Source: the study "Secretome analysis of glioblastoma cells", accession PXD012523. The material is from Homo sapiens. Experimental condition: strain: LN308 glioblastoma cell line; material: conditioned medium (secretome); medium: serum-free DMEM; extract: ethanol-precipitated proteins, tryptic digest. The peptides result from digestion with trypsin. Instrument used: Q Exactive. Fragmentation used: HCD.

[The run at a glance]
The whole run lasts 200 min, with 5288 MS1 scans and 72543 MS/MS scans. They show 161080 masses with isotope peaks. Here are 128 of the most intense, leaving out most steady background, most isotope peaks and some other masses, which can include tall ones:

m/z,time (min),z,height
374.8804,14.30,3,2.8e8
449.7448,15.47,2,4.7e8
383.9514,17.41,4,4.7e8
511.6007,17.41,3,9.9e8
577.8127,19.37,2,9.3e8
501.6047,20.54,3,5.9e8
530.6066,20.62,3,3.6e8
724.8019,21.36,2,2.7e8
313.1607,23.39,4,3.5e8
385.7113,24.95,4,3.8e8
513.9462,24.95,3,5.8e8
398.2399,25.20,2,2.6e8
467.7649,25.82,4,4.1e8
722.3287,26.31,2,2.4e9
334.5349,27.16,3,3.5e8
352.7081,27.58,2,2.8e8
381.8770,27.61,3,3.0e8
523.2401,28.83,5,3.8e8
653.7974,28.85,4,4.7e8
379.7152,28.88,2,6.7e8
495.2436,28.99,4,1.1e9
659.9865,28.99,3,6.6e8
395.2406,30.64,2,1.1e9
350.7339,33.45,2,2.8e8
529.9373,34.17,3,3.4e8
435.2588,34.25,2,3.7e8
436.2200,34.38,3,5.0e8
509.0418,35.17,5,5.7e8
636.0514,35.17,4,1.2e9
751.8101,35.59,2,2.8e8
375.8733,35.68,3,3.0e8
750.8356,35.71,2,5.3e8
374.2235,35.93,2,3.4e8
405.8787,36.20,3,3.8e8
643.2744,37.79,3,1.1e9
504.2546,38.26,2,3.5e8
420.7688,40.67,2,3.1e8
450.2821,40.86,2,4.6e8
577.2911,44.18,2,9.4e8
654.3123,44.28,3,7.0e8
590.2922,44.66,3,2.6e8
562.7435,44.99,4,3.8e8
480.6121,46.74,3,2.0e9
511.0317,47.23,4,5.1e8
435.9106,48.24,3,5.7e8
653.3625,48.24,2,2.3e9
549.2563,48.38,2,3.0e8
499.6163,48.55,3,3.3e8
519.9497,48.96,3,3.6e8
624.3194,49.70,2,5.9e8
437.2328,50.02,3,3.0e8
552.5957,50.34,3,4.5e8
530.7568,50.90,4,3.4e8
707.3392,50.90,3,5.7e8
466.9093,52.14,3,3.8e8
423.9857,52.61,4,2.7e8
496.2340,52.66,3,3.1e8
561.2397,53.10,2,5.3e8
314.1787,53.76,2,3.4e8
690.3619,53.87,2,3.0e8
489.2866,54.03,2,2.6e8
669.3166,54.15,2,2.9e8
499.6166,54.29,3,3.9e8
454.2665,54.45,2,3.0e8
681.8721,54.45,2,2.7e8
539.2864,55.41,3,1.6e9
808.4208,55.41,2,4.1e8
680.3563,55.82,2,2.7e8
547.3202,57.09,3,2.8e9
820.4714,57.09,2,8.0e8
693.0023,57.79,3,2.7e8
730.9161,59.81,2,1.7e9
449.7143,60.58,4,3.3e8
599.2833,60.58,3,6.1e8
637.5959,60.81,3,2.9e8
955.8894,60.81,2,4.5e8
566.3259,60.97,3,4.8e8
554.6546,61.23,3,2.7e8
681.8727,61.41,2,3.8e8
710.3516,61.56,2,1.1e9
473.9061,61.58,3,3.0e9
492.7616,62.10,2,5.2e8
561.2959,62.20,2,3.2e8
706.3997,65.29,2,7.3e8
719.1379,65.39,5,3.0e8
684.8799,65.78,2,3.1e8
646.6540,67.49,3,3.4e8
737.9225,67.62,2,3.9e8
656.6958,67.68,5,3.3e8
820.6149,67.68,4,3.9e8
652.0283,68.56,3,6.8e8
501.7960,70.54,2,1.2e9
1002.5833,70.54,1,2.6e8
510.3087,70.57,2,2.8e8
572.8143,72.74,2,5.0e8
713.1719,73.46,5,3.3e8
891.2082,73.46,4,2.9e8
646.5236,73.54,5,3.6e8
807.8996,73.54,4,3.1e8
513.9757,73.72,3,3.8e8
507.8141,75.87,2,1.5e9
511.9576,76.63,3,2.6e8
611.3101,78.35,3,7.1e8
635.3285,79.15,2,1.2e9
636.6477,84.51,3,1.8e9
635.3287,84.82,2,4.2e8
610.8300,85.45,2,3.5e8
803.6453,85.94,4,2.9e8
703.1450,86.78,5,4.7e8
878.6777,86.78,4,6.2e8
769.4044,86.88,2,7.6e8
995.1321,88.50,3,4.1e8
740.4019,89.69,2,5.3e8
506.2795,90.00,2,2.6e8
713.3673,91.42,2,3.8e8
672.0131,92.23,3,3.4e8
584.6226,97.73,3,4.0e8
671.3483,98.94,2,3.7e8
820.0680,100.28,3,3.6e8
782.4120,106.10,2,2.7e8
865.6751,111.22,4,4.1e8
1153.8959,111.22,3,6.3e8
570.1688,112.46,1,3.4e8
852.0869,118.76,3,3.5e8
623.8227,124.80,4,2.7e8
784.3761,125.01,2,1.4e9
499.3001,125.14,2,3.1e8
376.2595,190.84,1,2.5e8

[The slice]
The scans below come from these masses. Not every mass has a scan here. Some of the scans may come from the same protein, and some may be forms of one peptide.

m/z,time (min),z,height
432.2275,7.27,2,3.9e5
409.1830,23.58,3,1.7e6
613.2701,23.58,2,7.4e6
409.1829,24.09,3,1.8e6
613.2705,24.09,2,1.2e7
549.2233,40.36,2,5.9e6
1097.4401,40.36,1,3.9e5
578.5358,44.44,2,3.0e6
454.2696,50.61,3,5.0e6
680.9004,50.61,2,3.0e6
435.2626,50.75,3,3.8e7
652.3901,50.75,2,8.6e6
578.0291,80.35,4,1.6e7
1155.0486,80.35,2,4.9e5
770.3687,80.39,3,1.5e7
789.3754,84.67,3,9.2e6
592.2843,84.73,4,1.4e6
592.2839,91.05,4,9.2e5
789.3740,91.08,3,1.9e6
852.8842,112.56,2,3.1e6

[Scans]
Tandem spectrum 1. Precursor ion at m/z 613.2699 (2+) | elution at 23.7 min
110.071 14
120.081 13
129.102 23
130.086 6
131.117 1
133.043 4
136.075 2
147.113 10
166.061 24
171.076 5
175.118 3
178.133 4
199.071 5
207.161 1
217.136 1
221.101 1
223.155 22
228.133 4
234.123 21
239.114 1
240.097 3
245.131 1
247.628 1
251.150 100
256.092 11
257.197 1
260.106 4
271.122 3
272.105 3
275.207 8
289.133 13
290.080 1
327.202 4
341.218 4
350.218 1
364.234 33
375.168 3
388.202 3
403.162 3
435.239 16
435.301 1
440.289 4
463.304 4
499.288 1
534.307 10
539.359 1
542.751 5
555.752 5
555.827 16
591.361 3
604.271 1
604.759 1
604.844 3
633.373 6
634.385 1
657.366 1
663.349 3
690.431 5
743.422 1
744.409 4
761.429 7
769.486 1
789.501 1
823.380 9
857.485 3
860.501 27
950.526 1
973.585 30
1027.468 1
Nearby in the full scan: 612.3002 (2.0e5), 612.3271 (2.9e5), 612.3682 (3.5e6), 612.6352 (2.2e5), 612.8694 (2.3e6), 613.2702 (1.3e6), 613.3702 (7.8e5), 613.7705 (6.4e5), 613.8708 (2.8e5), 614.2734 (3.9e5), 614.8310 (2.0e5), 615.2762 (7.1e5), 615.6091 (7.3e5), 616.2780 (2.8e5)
Peaks accounted for: y1+ +K at 147.113; y2+ +K at 275.207; y3+ +C(cam) at 435.239; y4+ +V at 534.307; y5+ +E at 663.349; y6+ +C(cam) at 823.380; y8+ +GF at 1027.468; y9++ +G at 542.751; b2+ +(+26)-DG at 199.071; b3+ +G at 256.092; b4+ +F at 403.162; y1-H2O+ at 129.102; y1-NH3+ at 130.086; y2-H2O+ at 257.197; a2+ at 171.076; a4+ at 375.168; precursor-H2O++ at 604.271; precursor-NH3++ at 604.759; Imm-F at 120.081; Imm-C(cam) at 133.043
Putative IDs: {"(+26)-DGGFC(cam)EVC(cam)KK": "fairly high"}
Protein: Prosaposin (PSAP, P07602)

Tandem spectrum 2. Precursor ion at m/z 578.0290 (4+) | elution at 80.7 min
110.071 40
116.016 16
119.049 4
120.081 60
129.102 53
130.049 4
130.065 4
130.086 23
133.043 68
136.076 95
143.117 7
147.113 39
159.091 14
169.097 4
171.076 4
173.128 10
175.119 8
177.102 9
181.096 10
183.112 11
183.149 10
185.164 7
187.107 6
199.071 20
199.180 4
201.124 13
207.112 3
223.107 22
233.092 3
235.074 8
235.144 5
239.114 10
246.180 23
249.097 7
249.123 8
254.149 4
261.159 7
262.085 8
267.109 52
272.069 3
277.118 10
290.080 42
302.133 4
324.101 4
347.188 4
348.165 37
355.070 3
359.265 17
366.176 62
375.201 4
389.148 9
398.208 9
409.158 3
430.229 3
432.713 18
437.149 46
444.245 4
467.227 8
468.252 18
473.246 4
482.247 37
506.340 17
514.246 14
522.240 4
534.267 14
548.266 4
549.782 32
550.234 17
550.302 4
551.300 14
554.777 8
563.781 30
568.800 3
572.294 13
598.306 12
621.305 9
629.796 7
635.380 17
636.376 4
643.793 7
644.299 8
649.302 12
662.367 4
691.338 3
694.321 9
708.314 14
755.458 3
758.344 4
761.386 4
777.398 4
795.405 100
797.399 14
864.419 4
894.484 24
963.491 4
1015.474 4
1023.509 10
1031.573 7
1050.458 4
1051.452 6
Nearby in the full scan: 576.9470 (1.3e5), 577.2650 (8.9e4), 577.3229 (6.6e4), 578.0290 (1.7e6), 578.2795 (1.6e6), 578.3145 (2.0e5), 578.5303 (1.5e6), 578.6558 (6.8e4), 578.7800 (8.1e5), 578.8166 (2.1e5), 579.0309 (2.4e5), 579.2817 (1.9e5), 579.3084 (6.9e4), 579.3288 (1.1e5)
Peaks accounted for: y1+ +K at 147.113; y2+ +V at 246.180; y3+ +L at 359.265; y4+ +F at 506.340; y5+ +E at 635.380; y6+ +C(cam) at 795.405; y6++ at 398.208; y7+ +V at 894.484; y8+ +E at 1023.509; b2+ +HE at 267.109; b3+ +V at 366.176; b5+ +PA at 534.267; b6+ +K at 662.367; b7++ +S at 375.201; b8+ +D at 864.419; b8++ at 432.713; b9+ +V at 963.491; b9++ at 482.247; b10++ +Y at 563.781; b11++ +C(cam) at 643.793; b12++ +E at 708.314; y1-H2O+ at 129.102; y1-NH3+ at 130.086; y6-H2O+ at 777.398; b2-H2O+ at 249.097; b3-H2O+ at 348.165; b9-H2O++ at 473.246; b10-H2O++ at 554.777; a2+ at 239.114; int PA at 169.097; int EF-CO at 249.123; int FL at 261.159; int C(cam)E-CO at 262.085; int C(cam)E-H2O at 272.069; int EF at 277.118; int C(cam)E at 290.080; int SDV at 302.133; int YC(cam) at 324.101; int C(cam)EV at 389.148; int KSDV at 430.229; int C(cam)EF at 437.149; int C(cam)EFL at 550.234; Imm-H at 110.071; Imm-F at 120.081; Imm-C(cam) at 133.043; Imm-Y at 136.076; b11++ isotope at 644.299
Putative IDs: {"HEVPAKSDVYC(cam)EVC(cam)EFLVK": "high"}
Protein: Prosaposin (PSAP, P07602)

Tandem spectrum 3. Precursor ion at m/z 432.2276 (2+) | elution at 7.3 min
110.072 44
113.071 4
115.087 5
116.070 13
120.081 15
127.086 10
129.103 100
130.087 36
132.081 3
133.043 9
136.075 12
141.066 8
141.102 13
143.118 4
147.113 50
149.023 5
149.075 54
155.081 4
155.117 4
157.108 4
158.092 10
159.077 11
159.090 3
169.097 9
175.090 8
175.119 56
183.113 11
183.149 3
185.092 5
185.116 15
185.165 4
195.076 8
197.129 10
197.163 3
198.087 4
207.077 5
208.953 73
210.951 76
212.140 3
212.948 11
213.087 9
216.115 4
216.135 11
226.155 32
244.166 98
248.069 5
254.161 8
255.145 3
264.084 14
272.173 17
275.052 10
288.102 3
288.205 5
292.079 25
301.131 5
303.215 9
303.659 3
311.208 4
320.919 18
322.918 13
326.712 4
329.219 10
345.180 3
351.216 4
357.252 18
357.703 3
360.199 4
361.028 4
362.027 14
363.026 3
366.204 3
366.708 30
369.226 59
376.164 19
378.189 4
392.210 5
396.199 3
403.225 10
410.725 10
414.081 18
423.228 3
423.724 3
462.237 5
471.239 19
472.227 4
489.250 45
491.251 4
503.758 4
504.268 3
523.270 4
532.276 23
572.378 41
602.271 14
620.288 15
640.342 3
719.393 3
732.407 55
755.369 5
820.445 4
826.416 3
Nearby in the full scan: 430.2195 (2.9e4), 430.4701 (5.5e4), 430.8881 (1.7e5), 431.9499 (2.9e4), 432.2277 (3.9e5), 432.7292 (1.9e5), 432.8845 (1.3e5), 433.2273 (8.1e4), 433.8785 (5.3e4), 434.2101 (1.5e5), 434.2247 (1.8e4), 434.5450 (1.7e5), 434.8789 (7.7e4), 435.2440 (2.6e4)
Peaks accounted for: y1+ +K at 147.113; y2+ +P at 244.166; y3+ +L at 357.252; y5+ +SK at 572.378; y6+ +C(cam) at 732.407; y6++ at 366.708; b2+ +MC(cam) at 292.079; b5+ +SKL at 620.288; y1-H2O+ at 129.103; y1-NH3+ at 130.087; y2-H2O+ at 226.155; y6-H2O++ at 357.703; a2+ at 264.084; int SKL-H2O at 311.208; int SKL at 329.219; int C(cam)SK at 376.164; int C(cam)SKL at 489.250; Imm-C(cam) at 133.043
Putative IDs: {"MC(cam)SKLPK": "high"}
Protein: Prosaposin (PSAP, P07602)

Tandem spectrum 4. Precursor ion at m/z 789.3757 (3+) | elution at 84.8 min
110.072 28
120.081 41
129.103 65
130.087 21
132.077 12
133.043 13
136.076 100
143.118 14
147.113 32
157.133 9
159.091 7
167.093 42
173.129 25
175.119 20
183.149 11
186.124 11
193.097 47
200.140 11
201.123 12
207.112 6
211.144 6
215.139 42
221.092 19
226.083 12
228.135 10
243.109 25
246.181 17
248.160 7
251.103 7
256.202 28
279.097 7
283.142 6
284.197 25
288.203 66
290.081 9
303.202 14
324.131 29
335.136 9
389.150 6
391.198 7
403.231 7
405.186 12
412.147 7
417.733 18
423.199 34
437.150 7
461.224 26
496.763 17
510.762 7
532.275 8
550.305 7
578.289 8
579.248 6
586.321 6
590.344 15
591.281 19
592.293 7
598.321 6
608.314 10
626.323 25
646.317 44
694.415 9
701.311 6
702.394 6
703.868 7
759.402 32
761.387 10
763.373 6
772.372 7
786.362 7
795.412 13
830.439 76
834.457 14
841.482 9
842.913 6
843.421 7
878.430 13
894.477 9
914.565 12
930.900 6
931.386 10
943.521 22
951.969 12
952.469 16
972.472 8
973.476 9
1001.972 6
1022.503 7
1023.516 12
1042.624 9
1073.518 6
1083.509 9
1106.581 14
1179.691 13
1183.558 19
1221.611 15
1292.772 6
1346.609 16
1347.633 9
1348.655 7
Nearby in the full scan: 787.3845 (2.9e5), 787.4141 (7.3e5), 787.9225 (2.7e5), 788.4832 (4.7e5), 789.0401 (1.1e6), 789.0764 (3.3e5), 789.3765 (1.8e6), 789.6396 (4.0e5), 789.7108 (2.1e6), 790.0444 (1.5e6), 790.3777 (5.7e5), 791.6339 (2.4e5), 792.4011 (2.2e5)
Peaks accounted for: y1+ +K at 147.113; y2+ +V at 246.181; y6+ at 795.412; y7+ +V at 894.477; y8+ +E at 1023.516; y10+ +YC(cam) at 1346.609; y16++ at 972.472; b2+ +H(cam)E at 324.131; b3+ +V at 423.199; b5+ +PA at 591.281; b8++ +KSD at 461.224; b9++ +V at 510.762; b10++ +Y at 592.293; b13++ +C(cam)EV at 786.362; b15++ +C(cam)E at 930.900; y1-H2O+ at 129.103; y1-NH3+ at 130.087; b3-H2O+ at 405.186; a1+ at 167.093; precursor++ at 1183.558; int C(cam)EV at 389.150; int C(cam)EF at 437.150; int PAKSDV at 598.321; Imm-H at 110.072; Imm-F at 120.081; Imm-C(cam) at 133.043; Imm-Y at 136.076
Putative IDs: {"H(cam)EVPAKSDVYC(cam)EVC(cam)EFLVK": "low", "(cam)-HEVPAKSDVYC(cam)EVC(cam)EFLVK": "very low", "HE(cam)VPAKSDVYC(cam)EVC(cam)EFLVK": "very low"}
The fragments leave the site open.
Protein: Prosaposin (PSAP, P07602), if the peptide is right

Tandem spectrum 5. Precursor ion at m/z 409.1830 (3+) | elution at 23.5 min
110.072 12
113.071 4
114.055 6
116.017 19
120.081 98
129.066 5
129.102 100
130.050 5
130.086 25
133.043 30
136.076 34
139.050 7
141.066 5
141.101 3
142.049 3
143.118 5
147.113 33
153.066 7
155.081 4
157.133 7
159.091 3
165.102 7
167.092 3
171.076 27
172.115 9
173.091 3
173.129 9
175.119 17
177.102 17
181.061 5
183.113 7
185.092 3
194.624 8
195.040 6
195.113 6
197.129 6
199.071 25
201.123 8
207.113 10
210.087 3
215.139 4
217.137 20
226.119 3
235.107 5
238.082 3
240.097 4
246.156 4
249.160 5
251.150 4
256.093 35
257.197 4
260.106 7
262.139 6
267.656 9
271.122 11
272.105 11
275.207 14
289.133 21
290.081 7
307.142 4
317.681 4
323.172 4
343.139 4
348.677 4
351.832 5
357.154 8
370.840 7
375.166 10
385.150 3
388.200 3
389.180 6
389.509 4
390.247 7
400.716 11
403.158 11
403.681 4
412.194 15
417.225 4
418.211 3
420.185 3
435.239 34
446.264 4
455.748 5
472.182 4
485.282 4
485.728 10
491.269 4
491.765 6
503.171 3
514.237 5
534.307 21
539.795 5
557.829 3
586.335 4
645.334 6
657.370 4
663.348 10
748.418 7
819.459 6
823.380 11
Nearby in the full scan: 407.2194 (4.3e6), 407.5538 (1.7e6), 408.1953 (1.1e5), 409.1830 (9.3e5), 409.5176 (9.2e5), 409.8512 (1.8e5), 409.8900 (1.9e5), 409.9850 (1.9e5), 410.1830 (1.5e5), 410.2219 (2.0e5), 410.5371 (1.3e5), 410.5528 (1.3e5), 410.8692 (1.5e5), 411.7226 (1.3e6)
The same neutral mass as scan 1, in a different charge state and at about the same time. The peaks in common include scan 1's b3+, b4+, y1+, y2+, y3+, y4+, y5+ and y6+.
Peaks accounted for: y1+ +K at 147.113; y2+ +K at 275.207; y3+ +C(cam) at 435.239; y4+ +V at 534.307; y4++ at 267.656; y5+ +E at 663.348; y6+ +C(cam) at 823.380; y6++ at 412.194; y7++ +F at 485.728; y8++ +G at 514.237; b1+ +(+26)-D at 142.049; b2+ +G at 199.071; b3+ +G at 256.093; b4+ +F at 403.158; y1-H2O+ at 129.102; y1-NH3+ at 130.086; y2-H2O+ at 257.197; y3-H2O+ at 417.225; y3-NH3+ at 418.211; y5-H2O+ at 645.334; y5-H2O++ at 323.172; y6-NH3++ at 403.681; b2-H2O+ at 181.061; b3-H2O+ at 238.082; b4-H2O+ at 385.150; a1+ at 114.055; a2+ at 171.076; a4+ at 375.166; int VC(cam)K at 388.200; Imm-F at 120.081; Imm-C(cam) at 133.043
Putative IDs: {"(+26)-DGGFC(cam)EVC(cam)KK": "fairly high"}
Protein: Prosaposin (PSAP, P07602)

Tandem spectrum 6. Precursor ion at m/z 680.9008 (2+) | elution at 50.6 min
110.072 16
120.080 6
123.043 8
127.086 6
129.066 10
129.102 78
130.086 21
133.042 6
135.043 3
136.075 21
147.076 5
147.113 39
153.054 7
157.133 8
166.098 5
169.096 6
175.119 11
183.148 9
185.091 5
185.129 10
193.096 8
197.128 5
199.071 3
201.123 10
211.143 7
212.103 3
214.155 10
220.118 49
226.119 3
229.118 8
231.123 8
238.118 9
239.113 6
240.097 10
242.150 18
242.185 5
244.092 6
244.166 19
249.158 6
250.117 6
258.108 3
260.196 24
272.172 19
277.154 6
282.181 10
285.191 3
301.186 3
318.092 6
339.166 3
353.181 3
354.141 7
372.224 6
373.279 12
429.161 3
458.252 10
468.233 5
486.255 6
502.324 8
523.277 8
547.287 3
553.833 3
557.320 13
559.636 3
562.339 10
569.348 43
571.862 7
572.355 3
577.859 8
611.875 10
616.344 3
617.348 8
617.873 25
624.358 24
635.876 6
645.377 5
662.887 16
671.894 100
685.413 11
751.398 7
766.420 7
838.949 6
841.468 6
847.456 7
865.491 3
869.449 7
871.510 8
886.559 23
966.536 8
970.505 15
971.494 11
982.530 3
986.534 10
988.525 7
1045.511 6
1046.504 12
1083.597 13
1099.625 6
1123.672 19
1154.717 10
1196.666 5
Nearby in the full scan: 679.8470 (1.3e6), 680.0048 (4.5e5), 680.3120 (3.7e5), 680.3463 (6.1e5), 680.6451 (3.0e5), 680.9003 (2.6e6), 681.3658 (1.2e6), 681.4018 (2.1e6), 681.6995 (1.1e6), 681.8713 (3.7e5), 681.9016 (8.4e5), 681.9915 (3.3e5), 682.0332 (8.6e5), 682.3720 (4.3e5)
Peaks accounted for: y1+ +K at 147.113; y2+ +P at 244.166; y3+ +Q at 372.224; y6+ +H(cam)VT at 766.420; y7+ +V at 865.491; y8+ +T at 966.536; y11++ +PAL at 624.358; b2+ +LP at 211.143; b3+ +A at 282.181; y1-H2O+ at 129.102; y1-NH3+ at 130.086; b10-H2O+ at 1099.625; a2+ at 183.148; precursor-H2O++ at 671.894; Imm-H at 110.072
Putative IDs: {"LPALTVH(cam)VTQPK": "medium", "FEARLVQGSILK": "very low"}
More than one peptide fits the precursor and some of the fragments.
Protein: Prosaposin (PSAP, P07602), if the peptide is right

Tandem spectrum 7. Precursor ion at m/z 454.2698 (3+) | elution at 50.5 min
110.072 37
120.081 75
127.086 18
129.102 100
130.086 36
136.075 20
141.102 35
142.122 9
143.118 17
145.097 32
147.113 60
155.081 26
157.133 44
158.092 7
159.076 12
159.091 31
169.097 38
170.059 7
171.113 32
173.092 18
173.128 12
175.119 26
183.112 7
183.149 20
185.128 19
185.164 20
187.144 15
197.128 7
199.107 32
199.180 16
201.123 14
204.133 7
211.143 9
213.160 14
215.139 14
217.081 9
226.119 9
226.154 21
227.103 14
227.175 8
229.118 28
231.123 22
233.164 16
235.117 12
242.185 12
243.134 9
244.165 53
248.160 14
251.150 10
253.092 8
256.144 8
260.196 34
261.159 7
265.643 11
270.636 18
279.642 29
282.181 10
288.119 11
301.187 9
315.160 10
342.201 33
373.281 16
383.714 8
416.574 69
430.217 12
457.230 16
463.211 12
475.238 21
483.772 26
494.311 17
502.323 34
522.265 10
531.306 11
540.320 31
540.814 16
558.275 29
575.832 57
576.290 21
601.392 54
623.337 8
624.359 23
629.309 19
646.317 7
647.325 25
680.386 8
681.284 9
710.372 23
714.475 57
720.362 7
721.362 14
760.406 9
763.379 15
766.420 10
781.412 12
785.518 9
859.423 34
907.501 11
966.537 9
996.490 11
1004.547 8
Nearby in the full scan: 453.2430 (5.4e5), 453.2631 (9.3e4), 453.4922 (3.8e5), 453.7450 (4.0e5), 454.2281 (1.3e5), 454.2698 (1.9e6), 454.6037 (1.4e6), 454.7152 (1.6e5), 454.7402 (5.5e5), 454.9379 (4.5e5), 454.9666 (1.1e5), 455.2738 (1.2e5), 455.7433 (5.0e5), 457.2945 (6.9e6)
Peaks accounted for: y1+ +K at 147.113; y2+ +P at 244.165; y6+ at 766.420; y6++ at 383.714; y8+ +TV at 966.537; y8++ at 483.772; y10++ +AL at 575.832; y11++ +P at 624.359; y11+++ at 416.574; b2+ +LP at 211.143; b3+ +A at 282.181; y1-H2O+ at 129.102; y1-NH3+ at 130.086; y2-H2O+ at 226.154; y9-H2O++ at 531.306; a2+ at 183.149; Imm-H at 110.072
Putative IDs: {"LPALTVH(cam)VTQPK": "medium"}
Protein: Prosaposin (PSAP, P07602), if the peptide is right

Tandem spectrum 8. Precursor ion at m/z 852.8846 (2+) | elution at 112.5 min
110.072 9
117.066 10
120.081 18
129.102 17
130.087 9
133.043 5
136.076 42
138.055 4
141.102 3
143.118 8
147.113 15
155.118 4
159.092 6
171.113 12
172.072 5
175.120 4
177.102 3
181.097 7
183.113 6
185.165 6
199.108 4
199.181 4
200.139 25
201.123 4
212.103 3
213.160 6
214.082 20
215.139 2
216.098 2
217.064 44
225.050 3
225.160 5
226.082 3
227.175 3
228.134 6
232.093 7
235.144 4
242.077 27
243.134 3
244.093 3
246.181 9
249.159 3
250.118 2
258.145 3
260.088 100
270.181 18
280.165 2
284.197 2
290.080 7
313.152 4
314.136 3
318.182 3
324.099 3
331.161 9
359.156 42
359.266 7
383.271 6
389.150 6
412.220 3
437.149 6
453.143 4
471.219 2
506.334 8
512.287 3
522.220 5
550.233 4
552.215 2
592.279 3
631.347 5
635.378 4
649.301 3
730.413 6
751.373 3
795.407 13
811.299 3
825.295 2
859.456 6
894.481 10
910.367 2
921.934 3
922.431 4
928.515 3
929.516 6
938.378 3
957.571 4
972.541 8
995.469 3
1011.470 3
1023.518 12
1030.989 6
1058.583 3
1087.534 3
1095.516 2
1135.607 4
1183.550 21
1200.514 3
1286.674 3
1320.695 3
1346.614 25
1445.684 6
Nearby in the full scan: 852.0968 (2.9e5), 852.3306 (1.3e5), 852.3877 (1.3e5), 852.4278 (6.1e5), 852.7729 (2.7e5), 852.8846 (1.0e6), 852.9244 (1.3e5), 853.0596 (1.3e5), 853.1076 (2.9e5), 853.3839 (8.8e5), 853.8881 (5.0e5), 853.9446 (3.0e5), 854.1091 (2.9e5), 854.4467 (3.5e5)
Relative to scan 2, the neutral mass is about 604.33 Da lighter. Shared peaks include that scan's y1+, y2+, y3+, y4+, y5+, y6+, y7+ and y8+. Moved by the same mass: that scan's b8+ to 260.088 (b2+ here), b9+ to 359.156 (b3+ here).
Peaks accounted for: y1+ +K at 147.113; y2+ +V at 246.181; y3+ +L at 359.266; y4+ +F at 506.334; y5+ +E at 635.378; y6+ +C(cam) at 795.407; y7+ +V at 894.481; y8+ +E at 1023.518; y9+ +C(cam) at 1183.550; y9++ at 592.279; y10+ +Y at 1346.614; y11+ +V at 1445.684; b2+ +(cam)-SD at 260.088; b3+ +V at 359.156; b4+ +Y at 522.220; b6+ +C(cam)E at 811.299; b7+ +V at 910.367; y1-H2O+ at 129.102; y1-NH3+ at 130.087; b2-H2O+ at 242.077; a1+ at 117.066; a2+ at 232.093; a3+ at 331.161; int LV-CO at 185.165; int LV at 213.160; int C(cam)E at 290.080; int C(cam)EV at 389.150; int C(cam)EF at 437.149; int YC(cam)E at 453.143; int C(cam)EFL at 550.233; int VYC(cam)E at 552.215; Imm-F at 120.081; Imm-C(cam) at 133.043; Imm-Y at 136.076
Putative IDs: {"(cam)-SDVYC(cam)EVC(cam)EFLVK": "medium"}
Protein: Prosaposin (PSAP, P07602), if the peptide is right

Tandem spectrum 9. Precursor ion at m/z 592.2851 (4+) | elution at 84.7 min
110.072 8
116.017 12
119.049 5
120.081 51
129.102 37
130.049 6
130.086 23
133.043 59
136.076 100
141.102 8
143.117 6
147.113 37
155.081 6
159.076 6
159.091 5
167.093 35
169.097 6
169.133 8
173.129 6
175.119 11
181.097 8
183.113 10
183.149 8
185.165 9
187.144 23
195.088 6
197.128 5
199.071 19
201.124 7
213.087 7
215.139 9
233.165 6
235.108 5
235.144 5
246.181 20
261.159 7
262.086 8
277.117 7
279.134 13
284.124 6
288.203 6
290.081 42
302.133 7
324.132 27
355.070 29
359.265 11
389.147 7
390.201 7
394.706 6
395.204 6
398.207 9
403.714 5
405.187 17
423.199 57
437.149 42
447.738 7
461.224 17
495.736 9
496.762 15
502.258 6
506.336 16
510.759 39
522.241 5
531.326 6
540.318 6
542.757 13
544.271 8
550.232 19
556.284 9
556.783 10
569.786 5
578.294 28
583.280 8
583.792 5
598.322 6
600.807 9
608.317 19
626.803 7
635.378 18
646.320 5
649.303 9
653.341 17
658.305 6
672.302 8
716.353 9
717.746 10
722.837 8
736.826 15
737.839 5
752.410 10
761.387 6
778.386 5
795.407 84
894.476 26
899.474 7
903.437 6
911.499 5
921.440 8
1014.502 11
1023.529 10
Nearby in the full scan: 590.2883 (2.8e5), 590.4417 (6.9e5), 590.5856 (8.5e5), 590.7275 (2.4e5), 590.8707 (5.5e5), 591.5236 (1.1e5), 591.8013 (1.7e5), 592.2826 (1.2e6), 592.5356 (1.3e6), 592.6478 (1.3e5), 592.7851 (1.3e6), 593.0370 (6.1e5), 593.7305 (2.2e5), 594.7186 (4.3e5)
Compared with scan 2, the neutral mass is about 57.02 Da heavier. The peaks in common include that scan's y2+, y3+, y4+, y5+, y6+, y6++, y7+ and y8+. Moved by the same mass, divided by the ion's charge: scan 2's b2+ to 324.132, b3+ to 423.199, b7++ to 403.714, b8+ to 921.440, b8++ to 461.224.
Peaks accounted for: y1+ +K at 147.113; y2+ +V at 246.181; y3+ +L at 359.265; y4+ +F at 506.336; y5+ +E at 635.378; y6+ +C(cam) at 795.407; y6++ at 398.207; y7+ +V at 894.476; y7++ at 447.738; y8+ +E at 1023.529; b2+ +H(cam)E at 324.132; b3+ +V at 423.199; b7++ at 403.714; b8+ +D at 921.440; b8++ at 461.224; b9++ +V at 510.759; b11++ +YC(cam) at 672.302; b12++ +E at 736.826; y1-H2O+ at 129.102; y1-NH3+ at 130.086; y6-NH3+ at 778.386; b3-H2O+ at 405.187; b7-H2O++ at 394.706; b8-H2O+ at 903.437; b10-H2O++ at 583.280; a1+ at 167.093; int PA-CO at 141.102; int PA at 169.097; int VP-CO at 169.133; int VP at 197.128; int FL-CO at 233.165; int FL at 261.159; int C(cam)E-CO at 262.086; int EF at 277.117; int SDV-H2O at 284.124; int C(cam)E at 290.081; int SDV at 302.133; int C(cam)EV at 389.147; int EFL at 390.201; int C(cam)EF at 437.149; int C(cam)EFL at 550.232; int PAKSDV at 598.322; Imm-H at 110.072; Imm-F at 120.081; Imm-C(cam) at 133.043; Imm-Y at 136.076
Putative IDs: {"H(cam)EVPAKSDVYC(cam)EVC(cam)EFLVK": "low", "(cam)-HEVPAKSDVYC(cam)EVC(cam)EFLVK": "very low"}
The fragments leave the site open.
Protein: Prosaposin (PSAP, P07602)

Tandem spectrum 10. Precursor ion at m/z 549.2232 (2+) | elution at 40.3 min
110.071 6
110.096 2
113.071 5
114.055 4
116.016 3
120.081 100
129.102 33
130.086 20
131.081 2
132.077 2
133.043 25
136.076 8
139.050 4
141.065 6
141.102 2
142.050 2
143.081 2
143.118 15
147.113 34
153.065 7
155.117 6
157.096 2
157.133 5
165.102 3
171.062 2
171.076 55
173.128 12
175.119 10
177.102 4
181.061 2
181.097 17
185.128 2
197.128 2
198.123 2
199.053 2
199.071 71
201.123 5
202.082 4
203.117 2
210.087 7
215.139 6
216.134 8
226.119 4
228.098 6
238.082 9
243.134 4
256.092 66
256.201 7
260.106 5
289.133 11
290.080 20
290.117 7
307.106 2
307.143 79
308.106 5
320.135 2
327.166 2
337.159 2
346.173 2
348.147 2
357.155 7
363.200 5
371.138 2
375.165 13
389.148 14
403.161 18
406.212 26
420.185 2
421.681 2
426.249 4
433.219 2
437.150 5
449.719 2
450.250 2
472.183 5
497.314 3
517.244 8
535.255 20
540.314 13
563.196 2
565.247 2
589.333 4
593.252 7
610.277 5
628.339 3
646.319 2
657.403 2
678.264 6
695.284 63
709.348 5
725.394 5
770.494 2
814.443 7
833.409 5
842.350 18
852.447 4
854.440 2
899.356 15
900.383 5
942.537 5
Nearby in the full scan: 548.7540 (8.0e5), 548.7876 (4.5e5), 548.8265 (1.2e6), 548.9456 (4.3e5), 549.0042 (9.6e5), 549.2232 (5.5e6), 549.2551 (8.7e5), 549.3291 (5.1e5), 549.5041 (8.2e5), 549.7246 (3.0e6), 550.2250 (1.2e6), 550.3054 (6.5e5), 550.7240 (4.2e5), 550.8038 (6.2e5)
Relative to scan 1, the neutral mass is about 128.09 Da lighter. The peaks in common include that scan's b2+, b3+, b4+ and y1+. Moved by the same mass: that scan's y3+ to 307.143 (y2+ here), y4+ to 406.212 (y3+ here), y5+ to 535.255 (y4+ here), y6+ to 695.284 (y5+ here).
Peaks accounted for: y1+ +K at 147.113; y2+ +C(cam) at 307.143; y3+ +V at 406.212; y4+ +E at 535.255; y5+ +C(cam) at 695.284; y5++ at 348.147; y6+ +F at 842.350; y6++ at 421.681; b1+ +(+26)-D at 142.050; b2+ +G at 199.071; b3+ +G at 256.092; b4+ +F at 403.161; b5+ +C(cam) at 563.196; y1-H2O+ at 129.102; y1-NH3+ at 130.086; y2-H2O+ at 289.133; y2-NH3+ at 290.117; y4-H2O+ at 517.244; y5-NH3+ at 678.264; b2-H2O+ at 181.061; b3-H2O+ at 238.082; a1+ at 114.055; a2+ at 171.076; a3+ at 228.098; a4+ at 375.165; int VC(cam) at 260.106; int C(cam)E at 290.080; int FC(cam) at 308.106; int C(cam)EV-H2O at 371.138; int C(cam)EV at 389.148; int FC(cam)E at 437.150; Imm-F at 120.081; Imm-C(cam) at 133.043
Putative IDs: {"(+26)-DGGFC(cam)EVC(cam)K": "fairly high"}
Protein: Prosaposin (PSAP, P07602)

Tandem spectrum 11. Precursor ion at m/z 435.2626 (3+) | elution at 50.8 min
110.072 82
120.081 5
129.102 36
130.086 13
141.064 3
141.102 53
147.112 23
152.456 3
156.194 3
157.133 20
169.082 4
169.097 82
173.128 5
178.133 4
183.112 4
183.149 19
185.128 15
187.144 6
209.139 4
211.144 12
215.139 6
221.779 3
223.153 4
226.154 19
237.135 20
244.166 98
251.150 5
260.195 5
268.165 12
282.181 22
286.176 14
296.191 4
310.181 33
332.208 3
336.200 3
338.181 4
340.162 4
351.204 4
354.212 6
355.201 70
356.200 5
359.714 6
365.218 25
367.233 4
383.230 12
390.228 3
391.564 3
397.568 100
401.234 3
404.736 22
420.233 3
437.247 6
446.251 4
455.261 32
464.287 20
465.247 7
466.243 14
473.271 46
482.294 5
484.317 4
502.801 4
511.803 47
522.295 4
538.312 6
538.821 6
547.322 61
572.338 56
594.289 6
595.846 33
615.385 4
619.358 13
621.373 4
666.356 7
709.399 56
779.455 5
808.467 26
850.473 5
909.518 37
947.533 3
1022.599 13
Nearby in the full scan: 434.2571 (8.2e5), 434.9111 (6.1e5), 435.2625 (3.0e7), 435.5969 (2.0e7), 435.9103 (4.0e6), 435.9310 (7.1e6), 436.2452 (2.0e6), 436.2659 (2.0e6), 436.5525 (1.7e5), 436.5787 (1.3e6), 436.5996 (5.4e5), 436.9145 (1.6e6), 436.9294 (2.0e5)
Peaks accounted for: y1+ +K at 147.112; y2+ +P at 244.166; y4+ +TQ at 473.271; y5+ +V at 572.338; y6+ +H at 709.399; y6++ at 355.201; y7+ +V at 808.467; y7++ at 404.736; y8+ +T at 909.518; y8++ at 455.261; y9+ +L at 1022.599; y9++ at 511.803; y10++ +A at 547.322; y10+++ at 365.218; y11++ +P at 595.846; y11+++ at 397.568; b2+ +LP at 211.144; b3+ +A at 282.181; y1-H2O+ at 129.102; y1-NH3+ at 130.086; y2-H2O+ at 226.154; y3-H2O+ at 354.212; y8-H2O++ at 446.251; y9-H2O++ at 502.801; y10-H2O++ at 538.312; b10-NH3++ at 522.295; a2+ at 183.149; int PA-CO at 141.102; int AL-CO at 157.133; int PA at 169.097; int AL at 185.128; int LT-CO at 187.144; int VH-CO at 209.139; int LT at 215.139; int VH at 237.135; int ALT-H2O at 268.165; int ALT at 286.176; int TVH at 338.181; int PALT at 383.230; int HVTQ at 466.243; int PALTV at 482.294; int PALTVH at 619.358; Imm-H at 110.072
Putative IDs: {"LPALTVHVTQPK": "high"}
Protein: Prosaposin (PSAP, P07602)

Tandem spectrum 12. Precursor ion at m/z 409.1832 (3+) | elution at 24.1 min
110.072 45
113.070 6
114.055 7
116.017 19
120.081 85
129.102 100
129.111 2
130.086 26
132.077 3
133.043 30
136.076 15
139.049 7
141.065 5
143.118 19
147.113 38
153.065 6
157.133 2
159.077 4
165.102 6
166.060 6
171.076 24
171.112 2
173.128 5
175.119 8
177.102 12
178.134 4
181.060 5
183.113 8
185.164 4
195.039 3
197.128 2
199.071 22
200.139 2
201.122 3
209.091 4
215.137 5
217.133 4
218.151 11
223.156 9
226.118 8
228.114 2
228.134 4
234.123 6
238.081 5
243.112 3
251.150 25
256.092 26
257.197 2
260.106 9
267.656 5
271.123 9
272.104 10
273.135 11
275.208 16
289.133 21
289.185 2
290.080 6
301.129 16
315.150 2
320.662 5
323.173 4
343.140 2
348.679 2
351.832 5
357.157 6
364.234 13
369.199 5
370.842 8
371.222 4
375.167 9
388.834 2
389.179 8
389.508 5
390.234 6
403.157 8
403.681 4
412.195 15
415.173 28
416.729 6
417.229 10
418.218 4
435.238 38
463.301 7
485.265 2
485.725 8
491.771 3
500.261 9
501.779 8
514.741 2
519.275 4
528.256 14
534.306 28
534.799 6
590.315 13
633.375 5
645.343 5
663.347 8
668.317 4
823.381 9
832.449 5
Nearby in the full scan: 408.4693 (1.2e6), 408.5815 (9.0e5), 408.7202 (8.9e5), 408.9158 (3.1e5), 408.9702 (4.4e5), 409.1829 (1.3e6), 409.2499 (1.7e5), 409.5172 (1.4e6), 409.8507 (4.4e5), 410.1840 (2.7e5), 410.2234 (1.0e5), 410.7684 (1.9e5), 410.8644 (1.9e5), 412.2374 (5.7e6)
The same precursor as scan 5. Shared peaks include scan 5's y2+, y3+, y4+, y4++, y5+, y6+, y6++ and y7++.
Peaks accounted for: y1+ +K at 147.113; y2+ +K at 275.208; y3+ +C(cam) at 435.238; y4+ +V at 534.306; y4++ at 267.656; y5+ +E at 663.347; y6+ +C(cam) at 823.381; y6++ at 412.195; y7++ +F at 485.725; b2+ +(+26)-DG at 199.071; b3+ +G at 256.092; b4+ +F at 403.157; y1-H2O+ at 129.102; y1-NH3+ at 130.086; y2-H2O+ at 257.197; y3-H2O+ at 417.229; y5-H2O+ at 645.343; y5-H2O++ at 323.173; y6-NH3++ at 403.681; b2-H2O+ at 181.060; b3-H2O+ at 238.081; a1+ at 114.055; a2+ at 171.076; a4+ at 375.167; Imm-F at 120.081; Imm-C(cam) at 133.043
Putative IDs: {"(+26)-DGGFC(cam)EVC(cam)KK": "fairly high"}
Protein: Prosaposin (PSAP, P07602)

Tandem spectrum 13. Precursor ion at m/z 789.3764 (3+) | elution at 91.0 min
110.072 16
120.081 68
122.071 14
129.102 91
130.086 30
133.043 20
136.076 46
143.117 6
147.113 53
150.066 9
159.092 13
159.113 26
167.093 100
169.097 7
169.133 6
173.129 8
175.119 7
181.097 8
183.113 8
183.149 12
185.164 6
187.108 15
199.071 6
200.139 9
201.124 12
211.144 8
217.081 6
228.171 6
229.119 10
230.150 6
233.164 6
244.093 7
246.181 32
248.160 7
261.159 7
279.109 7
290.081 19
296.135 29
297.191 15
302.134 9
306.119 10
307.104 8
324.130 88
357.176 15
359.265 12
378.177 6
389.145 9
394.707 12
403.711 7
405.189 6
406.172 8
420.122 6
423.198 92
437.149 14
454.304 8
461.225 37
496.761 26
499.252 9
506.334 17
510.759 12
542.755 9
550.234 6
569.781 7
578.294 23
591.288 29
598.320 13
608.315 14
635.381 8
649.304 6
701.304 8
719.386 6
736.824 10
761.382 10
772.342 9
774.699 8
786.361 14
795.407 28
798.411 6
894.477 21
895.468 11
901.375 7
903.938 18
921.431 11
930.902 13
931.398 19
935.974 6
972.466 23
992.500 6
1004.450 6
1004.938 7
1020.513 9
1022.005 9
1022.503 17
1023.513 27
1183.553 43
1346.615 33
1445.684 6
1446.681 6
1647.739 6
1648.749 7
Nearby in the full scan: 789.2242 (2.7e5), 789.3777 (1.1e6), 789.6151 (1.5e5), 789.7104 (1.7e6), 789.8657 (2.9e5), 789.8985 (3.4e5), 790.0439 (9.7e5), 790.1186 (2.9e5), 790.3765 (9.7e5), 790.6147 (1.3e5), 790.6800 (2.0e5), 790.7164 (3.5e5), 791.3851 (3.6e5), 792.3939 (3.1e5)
Peaks accounted for: y1+ +K at 147.113; y2+ +V at 246.181; y3+ +L at 359.265; y4+ +F at 506.334; y5+ +E at 635.381; y6+ +C(cam) at 795.407; y7+ +V at 894.477; y8+ +E at 1023.513; y10+ +YC(cam) at 1346.615; y11+ +V at 1445.684; y13+ +SD at 1647.739; y16++ +PAK at 972.466; y17++ +V at 1022.005; b2+ +H(cam)E at 324.130; b3+ +V at 423.198; b5+ +PA at 591.288; b6+ +K at 719.386; b7++ +S at 403.711; b8++ +D at 461.225; b9+ +V at 1020.513; b9++ at 510.759; b12++ +YC(cam)E at 736.824; b13++ +V at 786.361; b15++ +C(cam)E at 930.902; y1-H2O+ at 129.102; y1-NH3+ at 130.086; y2-H2O+ at 228.171; y12-NH3++ at 772.342; b2-H2O+ at 306.119; b3-H2O+ at 405.189; b7-H2O++ at 394.707; a1+ at 167.093; a2+ at 296.135; int PA at 169.097; int AK at 200.139; int EV-CO at 201.124; int EV at 229.119; int FL-CO at 233.164; int FL at 261.159; int C(cam)E at 290.081; int PAK at 297.191; int SDV at 302.134; int C(cam)EF at 437.149; int PAKSD at 499.252; int C(cam)EFL at 550.234; int PAKSDV at 598.320; Imm-H at 110.072; Imm-F at 120.081; Imm-C(cam) at 133.043; Imm-Y at 136.076; b15++ isotope at 931.398; y17++ isotope at 1022.503; y11+ isotope at 1446.681; y13+ isotope at 1648.749
Putative IDs: {"H(cam)EVPAKSDVYC(cam)EVC(cam)EFLVK": "low", "(cam)-HEVPAKSDVYC(cam)EVC(cam)EFLVK": "very low", "HE(cam)VPAKSDVYC(cam)EVC(cam)EFLVK": "very low"}
The fragments leave the site open.
Protein: Prosaposin (PSAP, P07602), if the peptide is right

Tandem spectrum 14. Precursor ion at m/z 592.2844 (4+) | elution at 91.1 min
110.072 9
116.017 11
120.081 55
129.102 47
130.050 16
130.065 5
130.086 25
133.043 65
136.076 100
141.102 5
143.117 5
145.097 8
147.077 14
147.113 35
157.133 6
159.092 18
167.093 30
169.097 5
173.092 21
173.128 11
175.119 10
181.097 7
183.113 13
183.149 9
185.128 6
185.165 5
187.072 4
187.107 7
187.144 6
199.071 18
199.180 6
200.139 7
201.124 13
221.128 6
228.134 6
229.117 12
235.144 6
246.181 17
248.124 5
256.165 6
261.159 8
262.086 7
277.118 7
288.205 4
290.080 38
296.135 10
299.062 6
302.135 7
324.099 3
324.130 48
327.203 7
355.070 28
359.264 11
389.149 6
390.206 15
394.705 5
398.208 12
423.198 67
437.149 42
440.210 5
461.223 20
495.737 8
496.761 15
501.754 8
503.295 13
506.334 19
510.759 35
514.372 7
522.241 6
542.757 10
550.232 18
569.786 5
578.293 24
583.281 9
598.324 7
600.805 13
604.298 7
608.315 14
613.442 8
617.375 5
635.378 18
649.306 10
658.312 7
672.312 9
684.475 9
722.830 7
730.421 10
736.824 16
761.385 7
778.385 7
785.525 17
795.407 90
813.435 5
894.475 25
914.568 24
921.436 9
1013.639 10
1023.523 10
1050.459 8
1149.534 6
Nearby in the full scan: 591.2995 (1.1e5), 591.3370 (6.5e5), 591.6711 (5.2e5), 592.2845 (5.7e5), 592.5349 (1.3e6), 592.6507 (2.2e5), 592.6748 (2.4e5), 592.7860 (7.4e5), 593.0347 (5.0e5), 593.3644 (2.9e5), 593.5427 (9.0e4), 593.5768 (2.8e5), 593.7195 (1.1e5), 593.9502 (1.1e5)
Peaks accounted for: y1+ +K at 147.113; y2+ +V at 246.181; y3+ +L at 359.264; y4+ +F at 506.334; y5+ +E at 635.378; y6+ +C(cam) at 795.407; y6++ at 398.208; y7+ +V at 894.475; y8+ +E at 1023.523; b2+ +(cam)-HE at 324.130; b3+ +V at 423.198; b8+ at 921.436; b8++ at 461.223; b9++ +V at 510.759; b11++ +YC(cam) at 672.312; b12++ +E at 736.824; y1-H2O+ at 129.102; y1-NH3+ at 130.086; y6-NH3+ at 778.385; b7-H2O++ at 394.705; b9-H2O++ at 501.754; b10-H2O++ at 583.281; a1+ at 167.093; a2+ at 296.135; int PA-CO at 141.102; int PA at 169.097; int AK at 200.139; int EV-CO at 201.124; int EV at 229.117; int FL at 261.159; int C(cam)E-CO at 262.086; int EF at 277.118; int C(cam)E at 290.080; int SDV at 302.135; int YC(cam) at 324.099; int C(cam)EV at 389.149; int C(cam)EF at 437.149; int C(cam)EFL at 550.232; Imm-H at 110.072; Imm-F at 120.081; Imm-C(cam) at 133.043; Imm-Y at 136.076
Putative IDs: {"(cam)-HEVPAKSDVYC(cam)EVC(cam)EFLVK": "low", "H(cam)EVPAKSDVYC(cam)EVC(cam)EFLVK": "very low"}
The fragments leave the site open.
Protein: Prosaposin (PSAP, P07602), if the peptide is right

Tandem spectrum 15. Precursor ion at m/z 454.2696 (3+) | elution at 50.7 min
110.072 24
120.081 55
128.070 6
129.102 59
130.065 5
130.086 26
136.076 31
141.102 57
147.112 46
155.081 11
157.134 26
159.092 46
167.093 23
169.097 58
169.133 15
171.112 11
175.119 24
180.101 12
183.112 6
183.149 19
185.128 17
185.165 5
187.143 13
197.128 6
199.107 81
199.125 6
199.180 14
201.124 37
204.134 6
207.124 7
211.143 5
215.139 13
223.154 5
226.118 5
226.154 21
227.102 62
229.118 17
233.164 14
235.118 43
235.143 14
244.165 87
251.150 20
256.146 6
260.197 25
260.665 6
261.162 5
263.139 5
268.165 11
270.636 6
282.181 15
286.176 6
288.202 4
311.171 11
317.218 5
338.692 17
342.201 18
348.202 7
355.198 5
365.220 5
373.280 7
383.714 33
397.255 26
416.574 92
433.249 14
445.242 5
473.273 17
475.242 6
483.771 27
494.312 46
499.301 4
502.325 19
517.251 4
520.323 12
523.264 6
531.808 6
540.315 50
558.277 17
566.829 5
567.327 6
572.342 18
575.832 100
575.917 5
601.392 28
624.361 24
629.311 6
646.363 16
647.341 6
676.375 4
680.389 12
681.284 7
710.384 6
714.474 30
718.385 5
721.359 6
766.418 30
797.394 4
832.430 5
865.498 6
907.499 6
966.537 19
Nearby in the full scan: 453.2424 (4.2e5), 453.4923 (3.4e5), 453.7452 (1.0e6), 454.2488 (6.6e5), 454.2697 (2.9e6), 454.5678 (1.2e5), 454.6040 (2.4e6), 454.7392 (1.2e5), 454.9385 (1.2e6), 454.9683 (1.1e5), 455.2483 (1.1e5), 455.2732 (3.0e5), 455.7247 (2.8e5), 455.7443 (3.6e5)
Relative to scan 11, this peptide measures about 57.02 Da heavier. Recurring here: scan 11's b2+, b3+, y1+, y2+, y4+ and y5+. Moved by the same mass, divided by the ion's charge: that scan's y6+ to 766.418, y6++ to 383.714, y7+ to 865.498, y7++ to 433.249, y8+ to 966.537.
Peaks accounted for: y1+ +K at 147.112; y2+ +P at 244.165; y4+ +TQ at 473.273; y5+ +V at 572.342; y6+ +H(cam) at 766.418; y6++ at 383.714; y7+ +V at 865.498; y7++ at 433.249; y8+ +T at 966.537; y8++ at 483.771; y9++ +L at 540.315; y10++ +A at 575.832; y11++ +P at 624.361; y11+++ at 416.574; b2+ +LP at 211.143; b3+ +A at 282.181; y1-H2O+ at 129.102; y1-NH3+ at 130.086; y2-H2O+ at 226.154; y3-NH3+ at 355.198; y9-NH3++ at 531.808; y10-H2O++ at 566.829; y10-NH3++ at 567.327; a2+ at 183.149; int ALT-H2O at 268.165; int ALT at 286.176; int H(cam)VTQ at 523.264; int PALTVH(cam) at 676.375; Imm-H at 110.072
Putative IDs: {"LPALTVH(cam)VTQPK": "fairly high"}
Protein: Prosaposin (PSAP, P07602)

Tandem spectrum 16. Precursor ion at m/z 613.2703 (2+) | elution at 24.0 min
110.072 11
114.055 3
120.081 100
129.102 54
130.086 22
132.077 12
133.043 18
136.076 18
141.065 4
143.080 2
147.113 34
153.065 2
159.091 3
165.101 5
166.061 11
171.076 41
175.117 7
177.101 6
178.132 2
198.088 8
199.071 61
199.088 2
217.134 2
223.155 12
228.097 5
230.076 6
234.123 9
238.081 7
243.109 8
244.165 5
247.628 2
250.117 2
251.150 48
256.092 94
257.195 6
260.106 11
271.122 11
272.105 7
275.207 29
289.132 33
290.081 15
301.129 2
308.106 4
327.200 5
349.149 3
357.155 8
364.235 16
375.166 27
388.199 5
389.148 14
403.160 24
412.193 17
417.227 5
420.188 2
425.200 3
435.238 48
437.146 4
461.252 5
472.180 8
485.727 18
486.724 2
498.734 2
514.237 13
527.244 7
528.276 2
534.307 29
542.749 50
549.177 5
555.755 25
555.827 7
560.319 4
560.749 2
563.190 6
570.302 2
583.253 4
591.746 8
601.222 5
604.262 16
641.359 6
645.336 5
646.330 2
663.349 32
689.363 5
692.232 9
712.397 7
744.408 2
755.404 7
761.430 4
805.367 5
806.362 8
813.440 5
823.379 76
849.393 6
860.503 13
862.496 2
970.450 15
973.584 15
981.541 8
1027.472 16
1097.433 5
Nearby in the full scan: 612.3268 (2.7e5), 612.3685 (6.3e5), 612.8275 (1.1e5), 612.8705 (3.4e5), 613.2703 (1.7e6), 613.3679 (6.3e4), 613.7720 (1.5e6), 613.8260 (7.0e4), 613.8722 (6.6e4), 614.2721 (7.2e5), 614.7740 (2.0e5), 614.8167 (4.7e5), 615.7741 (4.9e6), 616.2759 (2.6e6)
Same precursor as scan 1 and at about the same time. The peaks in common include that scan's y1+, y2+, y3+, y4+, y5+, y6+, y8+ and y9++.
Peaks accounted for: y1+ +K at 147.113; y2+ +K at 275.207; y3+ +C(cam) at 435.238; y4+ +V at 534.307; y5+ +E at 663.349; y6+ +C(cam) at 823.379; y6++ at 412.193; y7+ +F at 970.450; y7++ at 485.727; y8+ +G at 1027.472; y8++ at 514.237; y9++ +G at 542.749; b2+ +(+26)-DG at 199.071; b3+ +G at 256.092; b4+ +F at 403.160; b5+ +C(cam) at 563.190; b6+ +E at 692.232; y1-H2O+ at 129.102; y1-NH3+ at 130.086; y2-H2O+ at 257.195; y3-H2O+ at 417.227; y5-H2O+ at 645.336; y6-H2O+ at 805.367; b3-H2O+ at 238.081; a1+ at 114.055; a2+ at 171.076; a3+ at 228.097; a4+ at 375.166; precursor-H2O++ at 604.262; int VC(cam) at 260.106; int C(cam)K at 289.132; int C(cam)E at 290.081; int FC(cam) at 308.106; int VC(cam)K at 388.199; int C(cam)EV at 389.148; int FC(cam)E at 437.146; int C(cam)EVC(cam) at 549.177; Imm-F at 120.081; Imm-C(cam) at 133.043
Putative IDs: {"(+26)-DGGFC(cam)EVC(cam)KK": "fairly high"}
Protein: Prosaposin (PSAP, P07602)

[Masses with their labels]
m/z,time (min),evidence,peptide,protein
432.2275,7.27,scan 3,MC(cam)SKLPK,PSAP
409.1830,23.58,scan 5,(+26)-DGGFC(cam)EVC(cam)KK,PSAP
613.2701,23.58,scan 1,(+26)-DGGFC(cam)EVC(cam)KK,PSAP
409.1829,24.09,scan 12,(+26)-DGGFC(cam)EVC(cam)KK,PSAP
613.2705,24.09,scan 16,(+26)-DGGFC(cam)EVC(cam)KK,PSAP
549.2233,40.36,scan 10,(+26)-DGGFC(cam)EVC(cam)K,PSAP
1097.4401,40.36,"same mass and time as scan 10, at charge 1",(+26)-DGGFC(cam)EVC(cam)K,PSAP
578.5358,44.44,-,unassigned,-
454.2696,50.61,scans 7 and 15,LPALTVH(cam)VTQPK,PSAP
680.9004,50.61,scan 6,LPALTVH(cam)VTQPK (uncertain),"PSAP, if the peptide is right"
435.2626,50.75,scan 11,LPALTVHVTQPK,PSAP
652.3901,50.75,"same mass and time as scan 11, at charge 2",LPALTVHVTQPK,PSAP
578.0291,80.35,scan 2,HEVPAKSDVYC(cam)EVC(cam)EFLVK,PSAP
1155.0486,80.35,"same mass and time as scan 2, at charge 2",HEVPAKSDVYC(cam)EVC(cam)EFLVK,PSAP
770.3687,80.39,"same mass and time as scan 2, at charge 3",HEVPAKSDVYC(cam)EVC(cam)EFLVK,PSAP
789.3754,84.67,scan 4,H(cam)EVPAKSDVYC(cam)EVC(cam)EFLVK (only a guess),"PSAP, if the peptide is right"
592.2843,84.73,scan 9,H(cam)EVPAKSDVYC(cam)EVC(cam)EFLVK (site uncertain),PSAP
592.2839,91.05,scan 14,(cam)-HEVPAKSDVYC(cam)EVC(cam)EFLVK (only a guess),"PSAP, if the peptide is right"
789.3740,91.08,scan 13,H(cam)EVPAKSDVYC(cam)EVC(cam)EFLVK (only a guess),"PSAP, if the peptide is right"
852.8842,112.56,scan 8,(cam)-SDVYC(cam)EVC(cam)EFLVK (uncertain),"PSAP, if the peptide is right"

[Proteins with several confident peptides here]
- Scans 1, 2, 3, 5, 9, 10, 11, 12, 15 and 16: 5 peptides of Prosaposin (PSAP, P07602). These scans cover residues 305-323, 345-351 and 393-414 of its 524 residues. Scans 4, 6, 7, 8, 13 and 14 may belong here too.